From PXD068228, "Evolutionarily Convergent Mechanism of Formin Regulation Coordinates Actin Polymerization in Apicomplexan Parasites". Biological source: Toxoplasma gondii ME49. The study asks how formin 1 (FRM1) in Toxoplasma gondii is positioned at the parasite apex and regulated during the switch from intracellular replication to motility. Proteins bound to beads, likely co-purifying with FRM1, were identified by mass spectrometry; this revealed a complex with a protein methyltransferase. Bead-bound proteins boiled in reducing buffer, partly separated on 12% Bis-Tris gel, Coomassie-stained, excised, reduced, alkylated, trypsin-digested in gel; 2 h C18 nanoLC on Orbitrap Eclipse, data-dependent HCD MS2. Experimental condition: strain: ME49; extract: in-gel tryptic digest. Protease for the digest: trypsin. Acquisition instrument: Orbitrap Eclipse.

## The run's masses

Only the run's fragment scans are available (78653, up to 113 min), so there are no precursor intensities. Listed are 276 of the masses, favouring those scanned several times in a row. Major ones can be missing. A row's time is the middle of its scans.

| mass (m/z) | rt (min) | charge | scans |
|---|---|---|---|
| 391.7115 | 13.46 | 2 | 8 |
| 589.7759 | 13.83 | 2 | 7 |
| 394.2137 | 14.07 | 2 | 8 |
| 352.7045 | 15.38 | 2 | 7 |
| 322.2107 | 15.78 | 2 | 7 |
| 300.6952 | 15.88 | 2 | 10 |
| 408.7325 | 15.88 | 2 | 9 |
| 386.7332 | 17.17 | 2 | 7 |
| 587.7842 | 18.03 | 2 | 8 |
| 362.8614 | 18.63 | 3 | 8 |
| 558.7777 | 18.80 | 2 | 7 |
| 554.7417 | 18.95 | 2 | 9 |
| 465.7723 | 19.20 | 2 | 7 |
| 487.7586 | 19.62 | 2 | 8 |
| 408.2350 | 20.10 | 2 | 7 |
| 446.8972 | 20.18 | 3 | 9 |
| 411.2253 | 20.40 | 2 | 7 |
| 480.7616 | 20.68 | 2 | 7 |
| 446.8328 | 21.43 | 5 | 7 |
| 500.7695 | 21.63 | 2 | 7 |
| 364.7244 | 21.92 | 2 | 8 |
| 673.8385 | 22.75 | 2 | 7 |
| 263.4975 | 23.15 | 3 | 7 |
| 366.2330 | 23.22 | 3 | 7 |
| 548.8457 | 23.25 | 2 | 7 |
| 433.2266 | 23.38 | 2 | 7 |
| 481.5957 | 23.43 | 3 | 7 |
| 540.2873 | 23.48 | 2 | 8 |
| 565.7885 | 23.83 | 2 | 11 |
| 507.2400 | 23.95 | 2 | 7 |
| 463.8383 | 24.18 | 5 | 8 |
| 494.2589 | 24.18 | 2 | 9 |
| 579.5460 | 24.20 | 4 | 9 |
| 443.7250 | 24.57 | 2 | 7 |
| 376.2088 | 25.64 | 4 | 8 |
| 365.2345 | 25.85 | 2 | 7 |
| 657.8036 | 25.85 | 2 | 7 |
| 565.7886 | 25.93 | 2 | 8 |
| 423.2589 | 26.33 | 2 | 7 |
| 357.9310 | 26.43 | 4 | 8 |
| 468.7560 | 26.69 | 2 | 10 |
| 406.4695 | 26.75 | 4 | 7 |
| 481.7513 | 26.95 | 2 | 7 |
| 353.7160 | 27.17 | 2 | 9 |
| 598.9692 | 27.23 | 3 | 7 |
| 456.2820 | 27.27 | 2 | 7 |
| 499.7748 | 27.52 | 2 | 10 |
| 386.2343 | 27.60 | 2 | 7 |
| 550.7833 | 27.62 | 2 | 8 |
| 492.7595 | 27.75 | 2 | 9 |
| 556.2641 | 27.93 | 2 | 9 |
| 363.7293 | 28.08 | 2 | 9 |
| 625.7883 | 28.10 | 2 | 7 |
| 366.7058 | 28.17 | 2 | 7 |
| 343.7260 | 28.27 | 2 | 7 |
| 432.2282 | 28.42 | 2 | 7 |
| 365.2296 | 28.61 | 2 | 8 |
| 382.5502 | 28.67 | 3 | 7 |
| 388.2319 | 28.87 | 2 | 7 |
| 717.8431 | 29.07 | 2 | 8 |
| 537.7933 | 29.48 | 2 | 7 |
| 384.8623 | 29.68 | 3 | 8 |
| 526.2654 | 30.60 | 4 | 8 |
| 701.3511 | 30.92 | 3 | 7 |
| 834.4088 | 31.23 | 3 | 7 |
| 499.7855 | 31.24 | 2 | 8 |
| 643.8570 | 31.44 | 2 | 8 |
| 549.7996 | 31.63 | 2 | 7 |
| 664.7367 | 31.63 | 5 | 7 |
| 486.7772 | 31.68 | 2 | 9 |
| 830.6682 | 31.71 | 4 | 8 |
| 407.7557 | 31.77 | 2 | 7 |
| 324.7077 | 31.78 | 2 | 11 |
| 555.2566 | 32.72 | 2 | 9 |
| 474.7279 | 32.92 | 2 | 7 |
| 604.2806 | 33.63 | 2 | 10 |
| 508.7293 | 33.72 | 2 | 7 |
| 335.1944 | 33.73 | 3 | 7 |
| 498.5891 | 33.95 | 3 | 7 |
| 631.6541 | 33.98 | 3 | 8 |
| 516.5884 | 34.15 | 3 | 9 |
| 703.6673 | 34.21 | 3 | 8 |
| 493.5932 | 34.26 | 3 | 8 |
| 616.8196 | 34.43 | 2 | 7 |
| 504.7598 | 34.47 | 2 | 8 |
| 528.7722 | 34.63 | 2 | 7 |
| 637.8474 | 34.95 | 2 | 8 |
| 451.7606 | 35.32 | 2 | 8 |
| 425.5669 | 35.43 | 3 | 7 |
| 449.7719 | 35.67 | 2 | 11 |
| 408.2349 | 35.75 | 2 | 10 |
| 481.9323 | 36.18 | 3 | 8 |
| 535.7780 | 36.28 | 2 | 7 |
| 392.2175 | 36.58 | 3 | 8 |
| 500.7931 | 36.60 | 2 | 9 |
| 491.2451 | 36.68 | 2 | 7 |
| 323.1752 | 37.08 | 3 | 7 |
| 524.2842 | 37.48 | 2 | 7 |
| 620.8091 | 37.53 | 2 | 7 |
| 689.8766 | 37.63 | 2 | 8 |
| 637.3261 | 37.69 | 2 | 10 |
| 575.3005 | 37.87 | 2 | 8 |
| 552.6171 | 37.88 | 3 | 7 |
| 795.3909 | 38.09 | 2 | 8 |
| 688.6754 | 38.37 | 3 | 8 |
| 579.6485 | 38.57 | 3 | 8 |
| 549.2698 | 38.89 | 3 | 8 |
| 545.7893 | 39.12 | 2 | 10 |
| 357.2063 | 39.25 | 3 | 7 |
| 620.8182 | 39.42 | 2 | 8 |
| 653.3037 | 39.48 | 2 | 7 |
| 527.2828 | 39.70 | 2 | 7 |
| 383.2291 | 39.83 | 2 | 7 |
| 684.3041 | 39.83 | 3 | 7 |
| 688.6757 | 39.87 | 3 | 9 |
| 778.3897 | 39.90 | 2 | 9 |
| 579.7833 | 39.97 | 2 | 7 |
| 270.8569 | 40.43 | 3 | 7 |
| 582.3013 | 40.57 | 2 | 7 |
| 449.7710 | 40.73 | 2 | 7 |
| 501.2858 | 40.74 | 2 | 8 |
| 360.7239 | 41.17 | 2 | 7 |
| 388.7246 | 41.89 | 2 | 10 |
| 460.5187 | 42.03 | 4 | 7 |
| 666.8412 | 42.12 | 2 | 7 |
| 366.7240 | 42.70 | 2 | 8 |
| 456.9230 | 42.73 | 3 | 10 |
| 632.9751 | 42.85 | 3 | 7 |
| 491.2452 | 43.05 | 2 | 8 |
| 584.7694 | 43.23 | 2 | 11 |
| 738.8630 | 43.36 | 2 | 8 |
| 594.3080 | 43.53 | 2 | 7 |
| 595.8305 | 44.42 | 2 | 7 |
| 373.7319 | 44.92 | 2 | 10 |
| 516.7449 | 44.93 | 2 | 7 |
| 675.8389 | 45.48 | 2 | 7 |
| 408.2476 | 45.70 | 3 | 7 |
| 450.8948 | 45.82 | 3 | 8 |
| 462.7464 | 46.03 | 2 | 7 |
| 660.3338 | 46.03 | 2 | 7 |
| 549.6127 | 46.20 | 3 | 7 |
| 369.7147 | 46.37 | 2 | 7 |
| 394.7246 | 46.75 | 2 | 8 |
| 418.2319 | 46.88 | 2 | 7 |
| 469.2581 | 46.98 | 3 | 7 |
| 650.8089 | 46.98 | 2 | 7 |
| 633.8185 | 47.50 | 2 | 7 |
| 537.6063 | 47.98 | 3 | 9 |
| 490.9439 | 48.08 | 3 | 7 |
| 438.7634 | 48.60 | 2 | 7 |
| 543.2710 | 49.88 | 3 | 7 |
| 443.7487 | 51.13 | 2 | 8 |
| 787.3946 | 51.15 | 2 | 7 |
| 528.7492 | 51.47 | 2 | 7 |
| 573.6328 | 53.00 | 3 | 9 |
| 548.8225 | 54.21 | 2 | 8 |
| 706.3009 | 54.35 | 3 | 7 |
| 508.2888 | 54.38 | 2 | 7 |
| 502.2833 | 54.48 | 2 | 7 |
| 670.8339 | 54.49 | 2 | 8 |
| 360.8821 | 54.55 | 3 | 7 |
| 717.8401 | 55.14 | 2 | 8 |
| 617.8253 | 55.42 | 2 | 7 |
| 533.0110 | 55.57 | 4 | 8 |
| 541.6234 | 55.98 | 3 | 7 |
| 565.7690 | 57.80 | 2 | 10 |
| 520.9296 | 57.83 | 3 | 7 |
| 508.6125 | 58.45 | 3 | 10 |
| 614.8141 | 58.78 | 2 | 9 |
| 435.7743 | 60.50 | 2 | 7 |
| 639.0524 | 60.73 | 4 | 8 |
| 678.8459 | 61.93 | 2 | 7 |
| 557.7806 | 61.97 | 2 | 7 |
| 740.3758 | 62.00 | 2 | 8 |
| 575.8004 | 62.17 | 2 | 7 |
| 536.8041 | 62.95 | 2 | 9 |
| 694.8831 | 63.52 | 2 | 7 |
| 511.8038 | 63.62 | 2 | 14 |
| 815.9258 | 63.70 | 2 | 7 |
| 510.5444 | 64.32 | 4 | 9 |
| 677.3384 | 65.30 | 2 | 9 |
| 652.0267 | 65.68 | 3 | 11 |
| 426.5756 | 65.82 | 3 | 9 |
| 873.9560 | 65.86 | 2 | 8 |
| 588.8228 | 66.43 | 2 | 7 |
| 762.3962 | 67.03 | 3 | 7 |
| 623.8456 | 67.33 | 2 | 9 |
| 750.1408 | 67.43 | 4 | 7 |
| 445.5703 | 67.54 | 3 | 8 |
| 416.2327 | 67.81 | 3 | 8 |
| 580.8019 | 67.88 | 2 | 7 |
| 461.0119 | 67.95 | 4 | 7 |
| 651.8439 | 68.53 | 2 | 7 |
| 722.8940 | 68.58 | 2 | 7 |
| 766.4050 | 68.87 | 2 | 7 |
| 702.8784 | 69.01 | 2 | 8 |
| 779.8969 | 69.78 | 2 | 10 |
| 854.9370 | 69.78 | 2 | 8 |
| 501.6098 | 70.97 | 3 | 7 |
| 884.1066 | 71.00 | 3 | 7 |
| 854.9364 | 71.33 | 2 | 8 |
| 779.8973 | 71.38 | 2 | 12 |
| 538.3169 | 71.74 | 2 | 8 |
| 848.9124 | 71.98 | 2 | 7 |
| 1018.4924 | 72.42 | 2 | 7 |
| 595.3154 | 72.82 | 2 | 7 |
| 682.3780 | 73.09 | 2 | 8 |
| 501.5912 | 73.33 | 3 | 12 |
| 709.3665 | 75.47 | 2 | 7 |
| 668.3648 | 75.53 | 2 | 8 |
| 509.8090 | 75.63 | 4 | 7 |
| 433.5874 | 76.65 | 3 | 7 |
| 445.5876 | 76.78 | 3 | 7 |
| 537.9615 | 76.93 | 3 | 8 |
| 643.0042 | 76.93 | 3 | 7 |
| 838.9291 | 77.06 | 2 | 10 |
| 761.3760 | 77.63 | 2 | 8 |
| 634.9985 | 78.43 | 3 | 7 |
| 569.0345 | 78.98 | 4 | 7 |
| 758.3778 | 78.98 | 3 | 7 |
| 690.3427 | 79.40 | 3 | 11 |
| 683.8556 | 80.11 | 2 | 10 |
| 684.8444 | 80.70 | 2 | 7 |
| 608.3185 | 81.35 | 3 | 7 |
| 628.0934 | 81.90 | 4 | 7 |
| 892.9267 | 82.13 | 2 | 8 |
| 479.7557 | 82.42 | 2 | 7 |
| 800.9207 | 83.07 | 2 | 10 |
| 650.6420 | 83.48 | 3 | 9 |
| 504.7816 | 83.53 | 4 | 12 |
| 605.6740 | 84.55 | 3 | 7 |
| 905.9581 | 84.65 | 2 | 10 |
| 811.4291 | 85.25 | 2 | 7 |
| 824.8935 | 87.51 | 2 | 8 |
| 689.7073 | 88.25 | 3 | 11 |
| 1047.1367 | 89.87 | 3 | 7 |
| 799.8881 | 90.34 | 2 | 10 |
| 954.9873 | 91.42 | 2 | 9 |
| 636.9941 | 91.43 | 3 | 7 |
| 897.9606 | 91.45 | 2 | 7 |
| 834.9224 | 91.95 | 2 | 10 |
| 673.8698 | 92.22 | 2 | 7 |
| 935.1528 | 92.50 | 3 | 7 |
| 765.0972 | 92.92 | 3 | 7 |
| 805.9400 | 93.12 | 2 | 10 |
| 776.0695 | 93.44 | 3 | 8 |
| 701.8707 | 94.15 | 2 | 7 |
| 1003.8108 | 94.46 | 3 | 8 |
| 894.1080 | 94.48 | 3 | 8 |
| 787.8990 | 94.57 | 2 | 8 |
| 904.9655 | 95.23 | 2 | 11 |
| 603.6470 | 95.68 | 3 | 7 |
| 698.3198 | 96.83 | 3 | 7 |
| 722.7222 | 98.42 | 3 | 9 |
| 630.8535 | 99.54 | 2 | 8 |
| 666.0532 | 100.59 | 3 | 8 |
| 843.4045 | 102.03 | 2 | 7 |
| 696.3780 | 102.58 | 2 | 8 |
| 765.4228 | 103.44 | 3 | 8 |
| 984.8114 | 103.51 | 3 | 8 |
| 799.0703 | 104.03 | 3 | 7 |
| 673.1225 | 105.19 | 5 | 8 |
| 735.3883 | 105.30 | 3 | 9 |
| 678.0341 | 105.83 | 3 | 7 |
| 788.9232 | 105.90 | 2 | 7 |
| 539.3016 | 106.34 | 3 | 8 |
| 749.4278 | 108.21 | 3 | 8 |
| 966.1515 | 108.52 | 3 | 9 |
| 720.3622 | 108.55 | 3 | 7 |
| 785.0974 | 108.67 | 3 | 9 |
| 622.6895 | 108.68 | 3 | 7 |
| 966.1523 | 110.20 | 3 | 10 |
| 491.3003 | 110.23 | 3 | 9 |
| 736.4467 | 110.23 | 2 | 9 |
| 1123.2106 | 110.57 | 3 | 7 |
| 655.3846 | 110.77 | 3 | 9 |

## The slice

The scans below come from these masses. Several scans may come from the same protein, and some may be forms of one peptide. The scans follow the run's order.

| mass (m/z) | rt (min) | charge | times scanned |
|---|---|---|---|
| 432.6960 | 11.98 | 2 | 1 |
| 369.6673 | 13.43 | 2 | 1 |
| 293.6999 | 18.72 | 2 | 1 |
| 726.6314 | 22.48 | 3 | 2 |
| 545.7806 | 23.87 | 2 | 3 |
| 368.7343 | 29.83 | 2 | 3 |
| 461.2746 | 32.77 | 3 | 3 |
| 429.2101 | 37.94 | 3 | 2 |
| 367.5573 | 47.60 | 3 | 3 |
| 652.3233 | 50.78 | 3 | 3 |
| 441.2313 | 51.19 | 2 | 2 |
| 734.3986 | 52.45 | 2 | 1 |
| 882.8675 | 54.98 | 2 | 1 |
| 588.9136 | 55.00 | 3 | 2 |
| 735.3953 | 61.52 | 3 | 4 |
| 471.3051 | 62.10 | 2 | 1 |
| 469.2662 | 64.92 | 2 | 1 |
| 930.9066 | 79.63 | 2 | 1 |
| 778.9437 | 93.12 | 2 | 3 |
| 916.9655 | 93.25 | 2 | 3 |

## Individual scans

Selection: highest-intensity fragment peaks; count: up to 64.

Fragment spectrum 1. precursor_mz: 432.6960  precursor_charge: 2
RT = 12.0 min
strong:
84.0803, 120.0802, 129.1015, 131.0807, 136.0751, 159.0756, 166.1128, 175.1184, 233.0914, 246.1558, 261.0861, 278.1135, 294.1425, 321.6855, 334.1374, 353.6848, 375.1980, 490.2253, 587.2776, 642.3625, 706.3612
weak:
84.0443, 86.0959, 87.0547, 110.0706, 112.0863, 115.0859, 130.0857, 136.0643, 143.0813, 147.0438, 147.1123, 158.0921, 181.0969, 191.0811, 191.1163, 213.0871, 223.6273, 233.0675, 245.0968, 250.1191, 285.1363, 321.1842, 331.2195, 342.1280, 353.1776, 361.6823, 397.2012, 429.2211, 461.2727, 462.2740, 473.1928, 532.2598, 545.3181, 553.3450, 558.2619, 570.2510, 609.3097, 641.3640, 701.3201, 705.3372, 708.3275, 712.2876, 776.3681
Explained peaks:
y1 +R	175.1184
y2 +A	246.1558
y3 +E	375.1980
y4 +D	490.2253
y5 +P	587.2776
y5++	294.1425
y6 +N	701.3201
b2 +YN	278.1135
y1-NH3	158.0921
y5-NH3	570.2510
y5-H2O++	285.1363
b2-NH3	261.0861
a2	250.1191
int. PD	213.0871
int. PDE	342.1280
imm(E-H2O)	84.0443
imm(N)	87.0547
imm(R-NH3)	112.0863
imm(Y)	136.0751
Best candidate: YNPDEAR (prob. 0.99)
From: Eukaryotic translation initiation factor 4C (TGME49_262720, A0A125YPW4)

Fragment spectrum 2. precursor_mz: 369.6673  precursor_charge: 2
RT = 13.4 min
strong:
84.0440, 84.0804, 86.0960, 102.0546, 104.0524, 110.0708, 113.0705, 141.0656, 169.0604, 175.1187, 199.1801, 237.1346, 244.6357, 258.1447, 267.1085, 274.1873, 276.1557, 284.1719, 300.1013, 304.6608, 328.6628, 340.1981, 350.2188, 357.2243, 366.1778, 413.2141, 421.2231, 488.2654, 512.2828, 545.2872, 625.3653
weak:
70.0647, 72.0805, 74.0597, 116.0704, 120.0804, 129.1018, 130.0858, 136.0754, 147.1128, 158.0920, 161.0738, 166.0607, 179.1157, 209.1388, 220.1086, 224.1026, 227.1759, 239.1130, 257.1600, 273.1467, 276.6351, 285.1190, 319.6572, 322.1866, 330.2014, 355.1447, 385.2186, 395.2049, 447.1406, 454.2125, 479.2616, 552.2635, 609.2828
Explained peaks: -
Best candidate: not identified

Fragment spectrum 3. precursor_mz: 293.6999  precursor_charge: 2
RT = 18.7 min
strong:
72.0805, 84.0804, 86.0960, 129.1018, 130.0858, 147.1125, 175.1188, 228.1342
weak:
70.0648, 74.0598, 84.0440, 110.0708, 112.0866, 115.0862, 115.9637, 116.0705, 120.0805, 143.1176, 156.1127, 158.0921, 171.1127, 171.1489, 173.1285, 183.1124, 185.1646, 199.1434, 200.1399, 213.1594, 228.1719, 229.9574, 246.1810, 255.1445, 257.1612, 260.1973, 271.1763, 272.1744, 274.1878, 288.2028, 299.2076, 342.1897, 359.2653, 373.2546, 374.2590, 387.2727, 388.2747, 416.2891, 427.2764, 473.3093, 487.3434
Explained peaks: -
Best candidate: no peptide assigned

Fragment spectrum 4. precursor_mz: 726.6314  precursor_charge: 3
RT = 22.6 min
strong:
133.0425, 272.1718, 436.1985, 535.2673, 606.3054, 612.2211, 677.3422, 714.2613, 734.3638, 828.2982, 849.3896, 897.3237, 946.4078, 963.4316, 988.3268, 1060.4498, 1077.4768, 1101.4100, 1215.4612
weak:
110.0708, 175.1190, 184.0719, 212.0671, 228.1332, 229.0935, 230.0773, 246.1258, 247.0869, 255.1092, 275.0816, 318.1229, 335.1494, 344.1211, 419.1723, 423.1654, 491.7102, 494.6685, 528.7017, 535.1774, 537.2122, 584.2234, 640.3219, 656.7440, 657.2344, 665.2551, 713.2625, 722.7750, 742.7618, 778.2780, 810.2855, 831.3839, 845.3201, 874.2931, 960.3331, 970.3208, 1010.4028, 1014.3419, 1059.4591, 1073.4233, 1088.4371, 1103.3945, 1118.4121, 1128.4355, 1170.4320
Explained peaks:
y1 +R	175.1190
y2 +C[+57.0215]	335.1494
y3 +T	436.1985
y4 +V	535.2673
y5 +A	606.3054
y6 +A	677.3422
y7 +G	734.3638
y8 +D	849.3896
y9 +N	963.4316
y10 +N	1077.4768
b3 +GGC[+57.0215]	275.0816
b6 +AEH	612.2211
b7 +T	713.2625
b8 +D	828.2982
b9 +C[+57.0215]	988.3268
b9++	494.6685
b10 +I	1101.4100
b11 +N	1215.4612
b12++ +N	665.2551
y2-NH3	318.1229
y3-NH3	419.1723
y8-H2O	831.3839
y9-NH3	946.4078
y10-H2O	1059.4591
y10-NH3	1060.4498
b8-H2O	810.2855
b9-H2O	970.3208
b12-NH3++	656.7440
b14-NH3++	742.7618
b15-NH3++	778.2780
a3	247.0869
a6	584.2234
a9	960.3331
a10	1073.4233
int. IN	228.1332
int. NN	229.0935
int. ND	230.0773
int. NND	344.1211
imm(H)	110.0708
imm(C(cam))	133.0425
Best candidate: GGC[+57.0215]AEHTDC[+57.0215]INNDGAAVTC[+57.0215]R (prob. 0.99)
From: Microneme protein MIC7 (MIC7, A0A125YX17)

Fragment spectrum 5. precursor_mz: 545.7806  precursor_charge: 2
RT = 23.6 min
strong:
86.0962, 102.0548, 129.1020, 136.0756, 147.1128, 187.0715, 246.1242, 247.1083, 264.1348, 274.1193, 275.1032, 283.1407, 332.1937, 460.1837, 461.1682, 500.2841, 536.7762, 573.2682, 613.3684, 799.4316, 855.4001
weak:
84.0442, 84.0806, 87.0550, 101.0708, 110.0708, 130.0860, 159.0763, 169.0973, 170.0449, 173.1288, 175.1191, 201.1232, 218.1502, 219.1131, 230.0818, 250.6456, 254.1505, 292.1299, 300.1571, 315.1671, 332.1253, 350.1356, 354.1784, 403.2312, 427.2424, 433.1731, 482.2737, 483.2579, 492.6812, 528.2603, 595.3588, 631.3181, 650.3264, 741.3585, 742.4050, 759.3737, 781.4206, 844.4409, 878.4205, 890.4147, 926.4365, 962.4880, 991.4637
Explained peaks:
y1 +K	147.1128
y2 +A	218.1502
y3 +N	332.1937
y4 +A	403.2312
y5 +P	500.2841
y5++	250.6456
y6 +L	613.3684
y7 +E	742.4050
y8 +G	799.4316
y9 +Y	962.4880
b2 +QY	292.1299
b7	759.3737
y1-H2O	129.1020
y1-NH3	130.0860
y2-NH3	201.1232
y3-NH3	315.1671
y5-NH3	483.2579
y8-H2O	781.4206
b2-H2O	274.1193
b2-NH3	275.1032
b3-NH3	332.1253
b4-H2O	460.1837
b4-NH3	461.1682
b5-H2O	573.2682
b7-H2O	741.3585
b8-H2O	855.4001
b9-H2O	926.4365
a1	101.0708
a2	264.1348
parent-H2O++	536.7762
int. GE-CO	159.0763
int. PA	169.0973
int. GE	187.0715
int. PAN	283.1407
int. GEL	300.1571
int. YGE	350.1356
int. PANA	354.1784
imm(E-H2O)	84.0442
imm(K-NH3)	84.0806
imm(L/I)	86.0962
imm(N)	87.0550
imm(E)	102.0548
imm(Y)	136.0756
Best candidate: QYGELPANAK (prob. 0.99)
From: Eukaryotic translation initiation factor 4C (TGME49_262720, A0A125YPW4)

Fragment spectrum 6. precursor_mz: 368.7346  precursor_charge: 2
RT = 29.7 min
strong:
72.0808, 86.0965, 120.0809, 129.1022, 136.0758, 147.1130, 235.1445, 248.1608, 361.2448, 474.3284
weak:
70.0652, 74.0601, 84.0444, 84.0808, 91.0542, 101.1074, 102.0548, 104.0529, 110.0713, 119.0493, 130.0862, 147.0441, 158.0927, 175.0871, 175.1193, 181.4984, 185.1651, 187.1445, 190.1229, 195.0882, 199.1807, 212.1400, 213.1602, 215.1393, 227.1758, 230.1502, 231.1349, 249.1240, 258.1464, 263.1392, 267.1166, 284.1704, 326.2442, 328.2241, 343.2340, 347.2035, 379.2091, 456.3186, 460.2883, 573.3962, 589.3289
Explained peaks: -
Best candidate: unknown

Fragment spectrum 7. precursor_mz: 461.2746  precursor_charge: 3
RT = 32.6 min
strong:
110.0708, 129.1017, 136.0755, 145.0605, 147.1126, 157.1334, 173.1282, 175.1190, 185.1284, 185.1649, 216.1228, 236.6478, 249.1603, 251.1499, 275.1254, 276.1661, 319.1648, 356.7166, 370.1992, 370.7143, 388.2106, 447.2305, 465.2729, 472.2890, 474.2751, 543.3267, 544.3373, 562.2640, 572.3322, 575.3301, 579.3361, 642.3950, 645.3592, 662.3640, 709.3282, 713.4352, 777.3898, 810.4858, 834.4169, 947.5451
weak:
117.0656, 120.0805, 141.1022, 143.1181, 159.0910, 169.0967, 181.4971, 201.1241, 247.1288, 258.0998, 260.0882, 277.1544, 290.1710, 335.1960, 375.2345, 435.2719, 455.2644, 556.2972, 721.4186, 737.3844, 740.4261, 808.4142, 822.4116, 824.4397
Explained peaks:
y1 +R	175.1190
y3 +SL	375.2345
y4 +P	472.2890
y4++	236.6478
y5 +A	543.3267
y6 +V	642.3950
y7 +A	713.4352
y8 +P	810.4858
y9 +H	947.5451
y9++	474.2751
b2 +AL	185.1284
b4 +LH	435.2719
b5 +H	572.3322
b6++ +P	335.1960
b7 +A	740.4261
b7++	370.7143
y9-H2O++	465.2729
a2	157.1334
a5	544.3373
int. PA-CO	141.1022
int. PA	169.0967
int. SL-CO	173.1282
int. SL	201.1241
int. HH-CO	247.1288
int. LH	251.1499
int. HH	275.1254
int. LHH	388.2106
imm(H)	110.0708
Best candidate: ALLHHPAVAPSLR (prob. 0.99)
From: Methyltransferase MTA70, putative (TGME49_217350, A0A125YLJ5)

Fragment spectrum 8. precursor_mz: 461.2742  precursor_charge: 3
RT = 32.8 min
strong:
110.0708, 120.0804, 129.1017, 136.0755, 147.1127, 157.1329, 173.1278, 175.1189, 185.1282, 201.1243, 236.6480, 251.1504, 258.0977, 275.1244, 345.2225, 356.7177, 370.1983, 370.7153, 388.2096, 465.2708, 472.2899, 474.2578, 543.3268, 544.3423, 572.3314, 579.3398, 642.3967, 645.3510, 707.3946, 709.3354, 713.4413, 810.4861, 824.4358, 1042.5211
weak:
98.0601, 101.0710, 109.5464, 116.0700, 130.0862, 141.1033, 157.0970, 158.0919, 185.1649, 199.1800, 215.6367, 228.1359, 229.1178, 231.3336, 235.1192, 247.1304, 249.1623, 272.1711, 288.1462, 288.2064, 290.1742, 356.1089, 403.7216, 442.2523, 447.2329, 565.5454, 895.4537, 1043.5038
Same precursor as scan 7 and at about the same time. The peaks in common include that scan's b7++, y1, y4, y4++, y5, y6, y7 and y8.
Explained peaks:
y1 +R	175.1189
y2 +L	288.2064
y4 +PS	472.2899
y4++	236.6480
y5 +A	543.3268
y5++	272.1711
y6 +V	642.3967
y7 +A	713.4413
y8 +P	810.4861
b2 +AL	185.1282
b5 +LHH	572.3314
b7++ +PA	370.7153
y1-NH3	158.0919
y4-NH3++	228.1359
y9-H2O++	465.2708
a2	157.1329
int. SL-CO	173.1278
int. SL	201.1243
int. HP	235.1192
int. HH-CO	247.1304
int. LH	251.1504
int. HH	275.1244
int. LHH	388.2096
imm(H)	110.0708
Best candidate: ALLHHPAVAPSLR (prob. 0.99)
From: Methyltransferase MTA70, putative (TGME49_217350, A0A125YLJ5)

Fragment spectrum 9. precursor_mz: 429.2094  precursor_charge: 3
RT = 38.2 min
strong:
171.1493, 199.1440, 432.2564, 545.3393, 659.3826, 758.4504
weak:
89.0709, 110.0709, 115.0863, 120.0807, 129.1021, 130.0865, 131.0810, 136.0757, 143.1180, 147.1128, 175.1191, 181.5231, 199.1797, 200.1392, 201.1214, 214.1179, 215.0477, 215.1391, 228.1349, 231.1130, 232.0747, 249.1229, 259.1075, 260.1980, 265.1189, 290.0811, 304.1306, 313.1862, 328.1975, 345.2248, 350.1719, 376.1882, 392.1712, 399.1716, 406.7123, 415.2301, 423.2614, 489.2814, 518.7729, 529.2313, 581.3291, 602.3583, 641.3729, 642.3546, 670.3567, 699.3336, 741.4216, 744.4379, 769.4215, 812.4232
Explained peaks:
y1 +R	175.1191
y3 +C[+57.0215]G	392.1712
y4 +H	529.2313
y4++	265.1189
y6 +GL	699.3336
y6++	350.1719
y7 +L	812.4232
y7++	406.7123
b2 +AC[+57.0215]	232.0747
y9-H2O++	518.7729
imm(H)	110.0709
Best candidate: AC[+57.0215]ELLGLHC[+57.0215]GR (prob. 0.90)
From: Microneme protein MIC7 (MIC7, A0A125YX17)
Likely also present: VVNLSGIR (2+, m/z 429.26): b2 199.1440, b3 313.1862, y3 345.2248, y4 432.2564, y5 545.3393, y6 659.3826, y7 758.4504

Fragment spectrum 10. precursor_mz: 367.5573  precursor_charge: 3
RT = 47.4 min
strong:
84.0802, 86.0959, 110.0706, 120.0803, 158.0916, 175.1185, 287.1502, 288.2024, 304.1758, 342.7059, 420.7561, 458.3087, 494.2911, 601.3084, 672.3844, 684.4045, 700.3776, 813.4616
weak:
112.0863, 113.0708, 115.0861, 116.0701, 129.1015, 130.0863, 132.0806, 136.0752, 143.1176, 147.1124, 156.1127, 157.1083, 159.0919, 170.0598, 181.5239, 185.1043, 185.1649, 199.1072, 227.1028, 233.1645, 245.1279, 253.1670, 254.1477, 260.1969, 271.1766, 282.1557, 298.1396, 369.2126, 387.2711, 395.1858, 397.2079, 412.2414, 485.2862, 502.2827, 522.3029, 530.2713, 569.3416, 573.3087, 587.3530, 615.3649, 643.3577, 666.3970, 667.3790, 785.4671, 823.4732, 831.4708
Explained peaks:
y1 +R	175.1185
y2 +L	288.2024
y3 +V	387.2711
y4 +A	458.3087
y5 +E	587.3530
y6 +P	684.4045
y6++	342.7059
y7++ +R	420.7561
y8++ +F	494.2911
b5	643.3577
b7 +AV	813.4616
y1-H2O	157.1083
y1-NH3	158.0916
y2-NH3	271.1766
y5-H2O	569.3416
y6-H2O	666.3970
y6-NH3	667.3790
y7-NH3	823.4732
y7-NH3++	412.2414
y8-H2O++	485.2862
a2	233.1645
a5	615.3649
a7	785.4671
int. PE-CO	199.1072
int. PE	227.1028
int. PEA	298.1396
int. FR	304.1758
int. PEAV	397.2079
int. FRPE	530.2713
imm(L/I)	86.0959
imm(R-NH3)	112.0863
imm(F)	120.0803
Best candidate: LFRPEAVLR (prob. 0.99)
From: Methyltransferase MTA70, putative (TGME49_217350, A0A125YLJ5)

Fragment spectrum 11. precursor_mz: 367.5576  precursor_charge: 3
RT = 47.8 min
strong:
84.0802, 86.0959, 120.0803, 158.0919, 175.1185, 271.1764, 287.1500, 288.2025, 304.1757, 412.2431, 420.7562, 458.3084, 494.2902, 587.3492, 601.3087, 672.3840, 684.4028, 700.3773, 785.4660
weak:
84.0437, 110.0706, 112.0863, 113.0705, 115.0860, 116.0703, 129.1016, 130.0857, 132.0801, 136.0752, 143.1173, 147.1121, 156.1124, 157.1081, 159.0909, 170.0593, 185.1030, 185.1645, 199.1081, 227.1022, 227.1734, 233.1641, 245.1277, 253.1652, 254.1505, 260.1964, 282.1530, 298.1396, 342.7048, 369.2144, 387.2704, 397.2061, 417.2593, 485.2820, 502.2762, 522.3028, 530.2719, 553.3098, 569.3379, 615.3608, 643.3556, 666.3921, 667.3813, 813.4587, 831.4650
The same precursor as scan 10 and at about the same time. The peaks in common include scan 10's y2, y3, y4, y5, y6, y6++, y7++ and y8++.
Explained peaks:
y1 +R	175.1185
y2 +L	288.2025
y3 +V	387.2704
y4 +A	458.3084
y5 +E	587.3492
y6 +P	684.4028
y6++	342.7048
y7++ +R	420.7562
y8++ +F	494.2902
b3 +LFR	417.2593
b5 +PE	643.3556
b7 +AV	813.4587
y1-H2O	157.1081
y1-NH3	158.0919
y2-NH3	271.1764
y5-H2O	569.3379
y6-H2O	666.3921
y6-NH3	667.3813
y7-NH3++	412.2431
y8-H2O++	485.2820
a2	233.1641
a5	615.3608
a7	785.4660
int. PE-CO	199.1081
int. PE	227.1022
int. PEA	298.1396
int. FR	304.1757
int. PEAV	397.2061
int. FRPE	530.2719
imm(E-H2O)	84.0437
imm(L/I)	86.0959
imm(R-NH3)	112.0863
imm(F)	120.0803
Best candidate: LFRPEAVLR (prob. 0.99)
From: Methyltransferase MTA70, putative (TGME49_217350, A0A125YLJ5)

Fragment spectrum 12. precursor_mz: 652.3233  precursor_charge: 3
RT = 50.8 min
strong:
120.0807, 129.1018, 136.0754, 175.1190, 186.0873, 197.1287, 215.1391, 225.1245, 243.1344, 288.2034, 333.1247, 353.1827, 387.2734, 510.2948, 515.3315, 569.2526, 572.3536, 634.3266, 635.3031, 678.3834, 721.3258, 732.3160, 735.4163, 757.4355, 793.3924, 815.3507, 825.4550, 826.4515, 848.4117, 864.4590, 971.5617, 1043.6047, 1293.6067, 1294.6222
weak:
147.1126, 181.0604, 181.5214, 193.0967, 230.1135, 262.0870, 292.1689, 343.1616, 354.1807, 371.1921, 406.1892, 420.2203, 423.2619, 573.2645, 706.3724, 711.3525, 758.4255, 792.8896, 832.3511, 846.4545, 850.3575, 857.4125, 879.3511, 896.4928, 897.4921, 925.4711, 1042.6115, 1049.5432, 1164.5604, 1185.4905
Explained peaks:
y1 +R	175.1190
y2 +L	288.2034
y3 +V	387.2734
y4 +Q	515.3315
y5 +G	572.3536
y6 +Y	735.4163
y7 +E	864.4590
y9 +GQ	1049.5432
y10 +D	1164.5604
y11 +E	1293.6067
y12++ +K	711.3525
y13++ +Y	792.8896
b2 +EL	243.1344
b3 +Q	371.1921
y7-H2O	846.4545
y14-NH3++	848.4117
b2-H2O	225.1245
b3-H2O	353.1827
a2	215.1391
int. GQ	186.0873
imm(Y)	136.0754
Best candidate: ELQYKEDGQEYGQVLR (prob. 0.99)
From: Eukaryotic translation initiation factor 4C (TGME49_262720, A0A125YPW4)

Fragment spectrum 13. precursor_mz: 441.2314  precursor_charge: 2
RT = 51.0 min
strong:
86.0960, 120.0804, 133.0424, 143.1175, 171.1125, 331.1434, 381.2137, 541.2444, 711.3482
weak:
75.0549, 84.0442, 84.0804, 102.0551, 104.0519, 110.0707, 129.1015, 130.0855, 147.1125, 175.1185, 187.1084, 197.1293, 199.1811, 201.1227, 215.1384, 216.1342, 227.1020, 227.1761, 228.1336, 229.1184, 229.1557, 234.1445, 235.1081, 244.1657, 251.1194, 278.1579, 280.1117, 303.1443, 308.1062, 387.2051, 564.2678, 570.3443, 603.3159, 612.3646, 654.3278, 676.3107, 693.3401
Explained peaks:
y1 +K	147.1125
y2 +S	234.1445
y3 +F	381.2137
y4 +C[+57.0215]	541.2444
y5 +L	654.3278
y6 +G	711.3482
b2 +GI	171.1125
b3 +G	228.1336
y1-H2O	129.1015
y1-NH3	130.0855
y2-H2O	216.1342
y6-H2O	693.3401
a2	143.1175
int. FS	235.1081
int. C[+57.0215]F-CO	280.1117
int. C[+57.0215]F	308.1062
int. GLC[+57.0215]	331.1434
imm(K-NH3)	84.0804
imm(L/I)	86.0960
imm(F)	120.0804
imm(C(cam))	133.0424
Best candidate: GIGLC[+57.0215]FSK (prob. 0.99)
From: Microneme protein MIC7 (MIC7, A0A125YX17)

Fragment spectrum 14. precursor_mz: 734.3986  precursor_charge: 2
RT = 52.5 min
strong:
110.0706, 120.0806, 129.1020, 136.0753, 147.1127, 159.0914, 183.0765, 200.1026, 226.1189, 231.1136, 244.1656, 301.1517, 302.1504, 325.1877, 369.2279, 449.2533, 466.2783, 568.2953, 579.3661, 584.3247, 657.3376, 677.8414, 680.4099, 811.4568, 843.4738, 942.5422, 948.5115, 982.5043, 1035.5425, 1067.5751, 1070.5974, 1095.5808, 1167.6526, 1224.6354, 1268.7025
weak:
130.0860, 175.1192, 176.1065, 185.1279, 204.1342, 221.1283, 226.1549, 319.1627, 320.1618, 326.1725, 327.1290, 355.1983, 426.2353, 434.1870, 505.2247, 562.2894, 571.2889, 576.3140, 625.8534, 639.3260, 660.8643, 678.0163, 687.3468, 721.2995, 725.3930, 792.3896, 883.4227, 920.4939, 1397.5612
Explained peaks:
y1 +R	175.1192
y3 +PP	369.2279
y4 +P	466.2783
y5 +I	579.3661
y6 +T	680.4099
y7 +Y	843.4738
y8 +V	942.5422
y9 +Q	1070.5974
y10 +P	1167.6526
y10++	584.3247
y11 +T	1268.7025
b2 +AQ	200.1026
b3 +T	301.1517
y4-NH3	449.2533
y11-H2O++	625.8534
b2-NH3	183.0765
parent-H2O++	725.3930
int. PQ	226.1189
int. PQV	325.1877
int. TPQV	426.2353
imm(Y)	136.0753
Best candidate: AQTPQVYTIPPPR (prob. 0.99)
Likely also present: FTALSHPEVLEPK (2+, m/z 734.40): y1 147.1127, y2 244.1656, b3 320.1618, b6 657.3376, y7 811.4568, y8 948.5115, b9 982.5043, y9 1035.5425, b10 1095.5808, b11 1224.6354

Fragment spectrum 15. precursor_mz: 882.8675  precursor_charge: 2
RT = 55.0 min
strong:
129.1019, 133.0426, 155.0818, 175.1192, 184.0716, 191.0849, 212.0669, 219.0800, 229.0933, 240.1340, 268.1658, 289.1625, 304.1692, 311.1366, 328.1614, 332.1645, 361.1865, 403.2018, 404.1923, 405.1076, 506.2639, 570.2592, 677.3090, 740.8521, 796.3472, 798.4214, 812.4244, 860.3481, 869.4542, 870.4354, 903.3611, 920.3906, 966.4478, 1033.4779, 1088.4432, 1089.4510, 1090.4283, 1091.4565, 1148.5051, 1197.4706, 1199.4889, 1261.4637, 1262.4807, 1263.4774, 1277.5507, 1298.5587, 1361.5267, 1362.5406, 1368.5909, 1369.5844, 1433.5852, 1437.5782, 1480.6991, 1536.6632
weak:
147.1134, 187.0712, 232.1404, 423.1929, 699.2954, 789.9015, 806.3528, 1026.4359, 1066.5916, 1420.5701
Explained peaks:
y1 +R	175.1192
y2 +N	289.1625
y3 +D	404.1923
y5 +C[+57.0215]L	677.3090
y6 +E	806.3528
y7 +N	920.3906
y8 +I	1033.4779
y9 +D	1148.5051
y10 +E	1277.5507
y11 +C[+57.0215]	1437.5782
y12 +V	1536.6632
b2 +NN	229.0933
b3 +V	328.1614
b9	1088.4432
b11 +C[+57.0215]L	1361.5267
y7-NH3	903.3611
y11-NH3	1420.5701
b2-NH3	212.0669
b3-NH3	311.1366
int. C[+57.0215]ED	405.1076
imm(C(cam))	133.0426
b11 isotope	1362.5406
Best candidate: NNVC[+57.0215]EDINEC[+57.0215]LDNR (prob. 0.99)
From: Microneme protein MIC7 (MIC7, A0A125YX17)
Likely also present: M[+15.9949]ALAVGDTEC[+57.0215]EFM[+15.9949]EK (2+, m/z 881.87): y1 147.1134, b2 219.0800, b3 332.1645, b4 403.2018, y3 423.1929, y4 570.2592

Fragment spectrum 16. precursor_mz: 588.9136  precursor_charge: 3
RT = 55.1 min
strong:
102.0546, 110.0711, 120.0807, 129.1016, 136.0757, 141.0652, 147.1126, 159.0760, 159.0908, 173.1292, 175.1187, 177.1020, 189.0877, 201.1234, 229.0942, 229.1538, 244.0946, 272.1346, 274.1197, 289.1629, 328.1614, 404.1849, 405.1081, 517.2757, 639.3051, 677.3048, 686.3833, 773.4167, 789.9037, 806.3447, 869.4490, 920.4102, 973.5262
Same neutral mass as scan 15, in a different charge state and at about the same time. The peaks in common include that scan's b2, b3, y1, y2, y3, y5 and y6.
Explained peaks:
y1 +R	175.1187
y2 +N	289.1629
y3 +D	404.1849
y4 +L	517.2757
y5 +C[+57.0215]	677.3048
y6 +E	806.3447
b2 +NN	229.0942
b3 +V	328.1614
y2-NH3	272.1346
int. C[+57.0215]ED	405.1081
imm(E)	102.0546
Best candidate: NNVC[+57.0215]EDINEC[+57.0215]LDNR (prob. 0.99)
From: Microneme protein MIC7 (MIC7, A0A125YX17)

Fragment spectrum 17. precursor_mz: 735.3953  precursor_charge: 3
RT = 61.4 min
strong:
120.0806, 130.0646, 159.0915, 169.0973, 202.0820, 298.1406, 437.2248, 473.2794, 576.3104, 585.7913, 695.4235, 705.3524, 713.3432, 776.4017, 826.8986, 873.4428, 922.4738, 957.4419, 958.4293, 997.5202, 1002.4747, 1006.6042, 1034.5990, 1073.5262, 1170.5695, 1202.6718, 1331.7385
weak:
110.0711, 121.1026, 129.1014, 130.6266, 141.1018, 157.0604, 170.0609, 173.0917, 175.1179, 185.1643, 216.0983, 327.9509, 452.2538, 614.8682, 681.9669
Explained peaks:
y1 +R	175.1179
y6	576.3104
y7 +E	705.3524
y8 +A	776.4017
y9 +P	873.4428
y9++	437.2248
y10 +E	1002.4747
y11 +A	1073.5262
y12 +P	1170.5695
y12++	585.7913
y20++	997.5202
b10	1034.5990
b12 +PA	1202.6718
b13 +E	1331.7385
b9-H2O++	473.2794
a10	1006.6042
int. PA-CO	141.1018
int. PA	169.0973
int. PAE	298.1406
Best candidate: LPELRPAVSAPAEPAETGVSGR (prob. 0.90)
From: Methyltransferase MTA70, putative (TGME49_217350, A0A125YLJ5)

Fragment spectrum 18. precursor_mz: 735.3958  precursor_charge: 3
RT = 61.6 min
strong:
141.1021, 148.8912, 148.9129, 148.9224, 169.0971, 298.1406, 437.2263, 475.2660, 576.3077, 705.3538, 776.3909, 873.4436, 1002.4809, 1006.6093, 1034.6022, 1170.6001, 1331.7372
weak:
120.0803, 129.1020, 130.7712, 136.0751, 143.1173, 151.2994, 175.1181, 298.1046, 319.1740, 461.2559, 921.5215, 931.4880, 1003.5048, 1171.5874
The same precursor as scan 17 and at about the same time. Shared peaks include scan 17's b13, y1, y6, y7, y8, y9, y9++ and y10.
Explained peaks:
y1 +R	175.1181
y3 +SG	319.1740
y5 +GV	475.2660
y6 +T	576.3077
y7 +E	705.3538
y8 +A	776.3909
y9 +P	873.4436
y9++	437.2263
y10 +E	1002.4809
b10	1034.6022
b13 +PAE	1331.7372
a10	1006.6093
int. PA-CO	141.1021
int. PA	169.0971
int. PAE	298.1406
Best candidate: LPELRPAVSAPAEPAETGVSGR (prob. 0.90)
From: Methyltransferase MTA70, putative (TGME49_217350, A0A125YLJ5)

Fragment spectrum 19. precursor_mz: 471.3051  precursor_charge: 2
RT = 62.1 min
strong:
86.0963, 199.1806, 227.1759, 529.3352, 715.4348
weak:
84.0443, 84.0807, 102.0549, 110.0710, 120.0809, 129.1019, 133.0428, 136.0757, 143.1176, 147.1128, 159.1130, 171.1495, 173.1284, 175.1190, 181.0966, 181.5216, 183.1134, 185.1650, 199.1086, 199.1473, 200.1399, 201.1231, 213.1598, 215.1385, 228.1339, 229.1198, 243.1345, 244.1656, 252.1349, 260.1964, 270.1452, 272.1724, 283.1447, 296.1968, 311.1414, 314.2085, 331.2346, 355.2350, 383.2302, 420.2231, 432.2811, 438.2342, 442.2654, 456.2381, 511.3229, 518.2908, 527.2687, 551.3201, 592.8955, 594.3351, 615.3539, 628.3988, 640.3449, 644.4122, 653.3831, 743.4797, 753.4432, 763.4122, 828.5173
Explained peaks:
y1 +K	147.1128
y2 +L	260.1964
y3 +A	331.2346
y4 +T	432.2811
y5 +P	529.3352
y6 +V	628.3988
y7 +S	715.4348
y8 +L	828.5173
b2 +LL	227.1759
b3 +S	314.2085
y1-H2O	129.1019
y5-H2O	511.3229
b3-H2O	296.1968
a2	199.1806
int. LS-CO	173.1284
int. PT-H2O	181.0966
int. LS-H2O	183.1134
int. PT	199.1086
int. LS	201.1231
int. PTA-H2O	252.1349
int. PTA	270.1452
int. PTAL	383.2302
imm(K-NH3)	84.0807
imm(L/I)	86.0963
Best candidate: LLSVPTALK (prob. 0.99)
From: Methyltransferase MTA70, putative (TGME49_217350, A0A125YLJ5)

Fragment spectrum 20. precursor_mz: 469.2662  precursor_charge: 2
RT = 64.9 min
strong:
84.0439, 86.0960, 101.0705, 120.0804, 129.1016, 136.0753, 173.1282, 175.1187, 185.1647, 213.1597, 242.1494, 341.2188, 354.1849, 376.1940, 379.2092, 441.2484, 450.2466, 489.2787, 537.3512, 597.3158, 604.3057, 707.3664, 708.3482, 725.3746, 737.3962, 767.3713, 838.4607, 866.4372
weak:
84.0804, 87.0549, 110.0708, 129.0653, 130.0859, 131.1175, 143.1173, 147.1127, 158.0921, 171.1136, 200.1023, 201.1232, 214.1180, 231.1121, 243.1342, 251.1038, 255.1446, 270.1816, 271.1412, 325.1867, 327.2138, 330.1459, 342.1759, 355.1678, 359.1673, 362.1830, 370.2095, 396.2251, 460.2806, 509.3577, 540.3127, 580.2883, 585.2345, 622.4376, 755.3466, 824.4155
Explained peaks:
y1 +R	175.1187
y3 +GF	379.2092
y4 +A	450.2466
y5 +F	597.3158
y6 +Q	725.3746
y7 +L	838.4607
b2 +VL	213.1597
b3 +Q	341.2188
y1-NH3	158.0921
y3-NH3	362.1830
y5-NH3	580.2883
y6-NH3	708.3482
a2	185.1647
int. LQ	242.1494
imm(Q-NH3)	84.0439
imm(L/I)	86.0960
imm(Q)	101.0705
imm(F)	120.0804
Best candidate: VLQFAGFR (prob. 0.99)
From: Methyltransferase MTA70, putative (TGME49_217350, A0A125YLJ5)
Likely also present: GAAAAVVVYDISNR (3+, m/z 469.25): b2 129.0653, b3 200.1023, b4 271.1412, b5 342.1759, y3 376.1940, b6 441.2484, y4 489.2787, b7 540.3127, y5 604.3057, y6 767.3713, y7 866.4372

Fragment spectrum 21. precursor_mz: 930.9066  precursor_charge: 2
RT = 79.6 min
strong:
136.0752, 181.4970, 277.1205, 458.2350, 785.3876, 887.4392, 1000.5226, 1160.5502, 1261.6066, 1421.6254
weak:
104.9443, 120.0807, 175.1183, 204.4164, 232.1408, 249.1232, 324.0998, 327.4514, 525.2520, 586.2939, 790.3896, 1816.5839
Explained peaks:
y1 +R	175.1183
y2 +G	232.1408
y4 +PE	458.2350
y5 +Q	586.2939
y7 +GF	790.3896
y8 +P	887.4392
y9 +L	1000.5226
y10 +C[+57.0215]	1160.5502
y11 +T	1261.6066
y12 +C[+57.0215]	1421.6254
b2 +EF	277.1205
a2	249.1232
int. YC[+57.0215]	324.0998
imm(F)	120.0807
imm(Y)	136.0752
Best candidate: EFYC[+57.0215]TC[+57.0215]LPGFQPEGR (prob. 0.99)
From: Microneme protein MIC7 (MIC7, A0A125YX17)

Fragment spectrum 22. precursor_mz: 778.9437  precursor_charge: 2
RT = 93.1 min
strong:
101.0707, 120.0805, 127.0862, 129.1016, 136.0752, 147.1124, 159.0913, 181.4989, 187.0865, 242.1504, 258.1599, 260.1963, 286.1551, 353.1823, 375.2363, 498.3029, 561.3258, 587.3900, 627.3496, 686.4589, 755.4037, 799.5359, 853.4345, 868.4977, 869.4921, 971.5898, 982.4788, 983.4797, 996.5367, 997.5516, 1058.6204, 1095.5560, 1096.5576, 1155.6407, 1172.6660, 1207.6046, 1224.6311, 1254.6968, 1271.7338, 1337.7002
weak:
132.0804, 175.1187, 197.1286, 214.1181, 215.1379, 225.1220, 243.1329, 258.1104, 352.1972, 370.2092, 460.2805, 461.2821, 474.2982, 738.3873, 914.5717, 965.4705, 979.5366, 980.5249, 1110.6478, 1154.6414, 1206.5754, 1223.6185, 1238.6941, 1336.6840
Explained peaks:
y1 +R	175.1187
y3 +SL	375.2363
y4 +V	474.2982
y5 +L	587.3900
y6 +V	686.4589
y7 +I	799.5359
y8 +D	914.5717
y9 +G	971.5898
y10 +S	1058.6204
y11 +N	1172.6660
y12 +V	1271.7338
b2 +VW	286.1551
y11-H2O	1154.6414
y11-NH3	1155.6407
y12-NH3	1254.6968
b8-H2O	853.4345
a2	258.1599
int. VN	214.1181
imm(W)	159.0913
Best candidate: VWVNSGDIVLVSLR (prob. 0.99)
From: Eukaryotic translation initiation factor 4C (TGME49_262720, A0A125YPW4)
Likely also present: KNAALEQLQLQLEYETAELK (3+, m/z 778.08): y1 147.1124, y2 260.1963, y4 460.2805, b5 498.3029, y5 561.3258, b6 627.3496, b7 755.4037, y8 982.4788, y9 1095.5560, y10 1223.6185

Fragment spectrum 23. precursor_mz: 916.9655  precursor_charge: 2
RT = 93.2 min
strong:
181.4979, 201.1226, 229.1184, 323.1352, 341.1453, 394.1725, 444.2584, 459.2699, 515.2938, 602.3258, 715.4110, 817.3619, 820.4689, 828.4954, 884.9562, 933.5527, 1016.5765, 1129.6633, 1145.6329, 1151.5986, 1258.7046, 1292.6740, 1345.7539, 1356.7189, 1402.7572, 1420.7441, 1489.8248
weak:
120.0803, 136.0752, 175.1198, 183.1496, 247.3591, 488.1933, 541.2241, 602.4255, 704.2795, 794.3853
Explained peaks:
y1 +R	175.1198
y4 +PTA	444.2584
y5 +A	515.2938
y6 +S	602.3258
y7 +L	715.4110
y8 +L	828.4954
y10 +TS	1016.5765
y11 +L	1129.6633
y12 +E	1258.7046
y13 +S	1345.7539
y14 +G	1402.7572
b2 +DL	229.1184
b5 +DSG	488.1933
b7 +SE	704.2795
b8 +L	817.3619
a2	201.1226
Best candidate: DLDSGSELTSLLSAPTAR (prob. 0.99)
From: Methyltransferase MTA70, putative (TGME49_217350, A0A125YLJ5)

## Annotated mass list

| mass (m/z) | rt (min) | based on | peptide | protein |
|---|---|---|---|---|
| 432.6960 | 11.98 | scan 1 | YNPDEAR | Eukaryotic translation initiation factor 4C (A0A125YPW4) |
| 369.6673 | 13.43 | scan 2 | unknown | - |
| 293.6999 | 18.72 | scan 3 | unknown | - |
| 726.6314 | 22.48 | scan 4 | GGC[+57.0215]AEHTDC[+57.0215]INNDGAAVTC[+57.0215]R | MIC7 |
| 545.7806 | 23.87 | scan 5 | QYGELPANAK | Eukaryotic translation initiation factor 4C (A0A125YPW4) |
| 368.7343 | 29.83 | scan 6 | unknown | - |
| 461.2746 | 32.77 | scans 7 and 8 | ALLHHPAVAPSLR | Methyltransferase MTA70, putative (A0A125YLJ5) |
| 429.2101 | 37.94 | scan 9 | AC[+57.0215]ELLGLHC[+57.0215]GR | MIC7 |
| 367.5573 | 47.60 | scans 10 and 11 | LFRPEAVLR | Methyltransferase MTA70, putative (A0A125YLJ5) |
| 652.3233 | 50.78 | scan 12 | ELQYKEDGQEYGQVLR | Eukaryotic translation initiation factor 4C (A0A125YPW4) |
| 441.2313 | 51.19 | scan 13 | GIGLC[+57.0215]FSK | MIC7 |
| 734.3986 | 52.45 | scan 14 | AQTPQVYTIPPPR | - |
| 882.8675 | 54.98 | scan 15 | NNVC[+57.0215]EDINEC[+57.0215]LDNR | MIC7 |
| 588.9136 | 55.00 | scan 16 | NNVC[+57.0215]EDINEC[+57.0215]LDNR | MIC7 |
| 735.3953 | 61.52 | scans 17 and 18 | LPELRPAVSAPAEPAETGVSGR | Methyltransferase MTA70, putative (A0A125YLJ5) |
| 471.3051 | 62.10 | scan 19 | LLSVPTALK | Methyltransferase MTA70, putative (A0A125YLJ5) |
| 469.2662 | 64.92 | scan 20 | VLQFAGFR | Methyltransferase MTA70, putative (A0A125YLJ5) |
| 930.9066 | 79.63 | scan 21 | EFYC[+57.0215]TC[+57.0215]LPGFQPEGR | MIC7 |
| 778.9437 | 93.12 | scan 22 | VWVNSGDIVLVSLR | Eukaryotic translation initiation factor 4C (A0A125YPW4) |
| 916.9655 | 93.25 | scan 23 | DLDSGSELTSLLSAPTAR | Methyltransferase MTA70, putative (A0A125YLJ5) |

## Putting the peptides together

- Scans 1, 5, 12 and 22: 4 peptides of Eukaryotic translation initiation factor 4C (TGME49_262720, A0A125YPW4). These scans cover residues 25-40, 69-82, 95-101 and 105-114 of its 159 residues.
- Scans 4, 9, 13, 15, 16 and 21: 5 peptides of Microneme protein MIC7 (MIC7, A0A125YX17). These scans cover residues 33-47, 62-69, 94-127 and 238-248 of its 340 residues.
- Scans 7, 8, 10, 11, 17, 18, 19, 20 and 23: 6 peptides of Methyltransferase MTA70, putative (TGME49_217350, A0A125YLJ5). These scans cover residues 111-132, 176-188, 242-258, 444-452 and 455-472 of its 819 residues.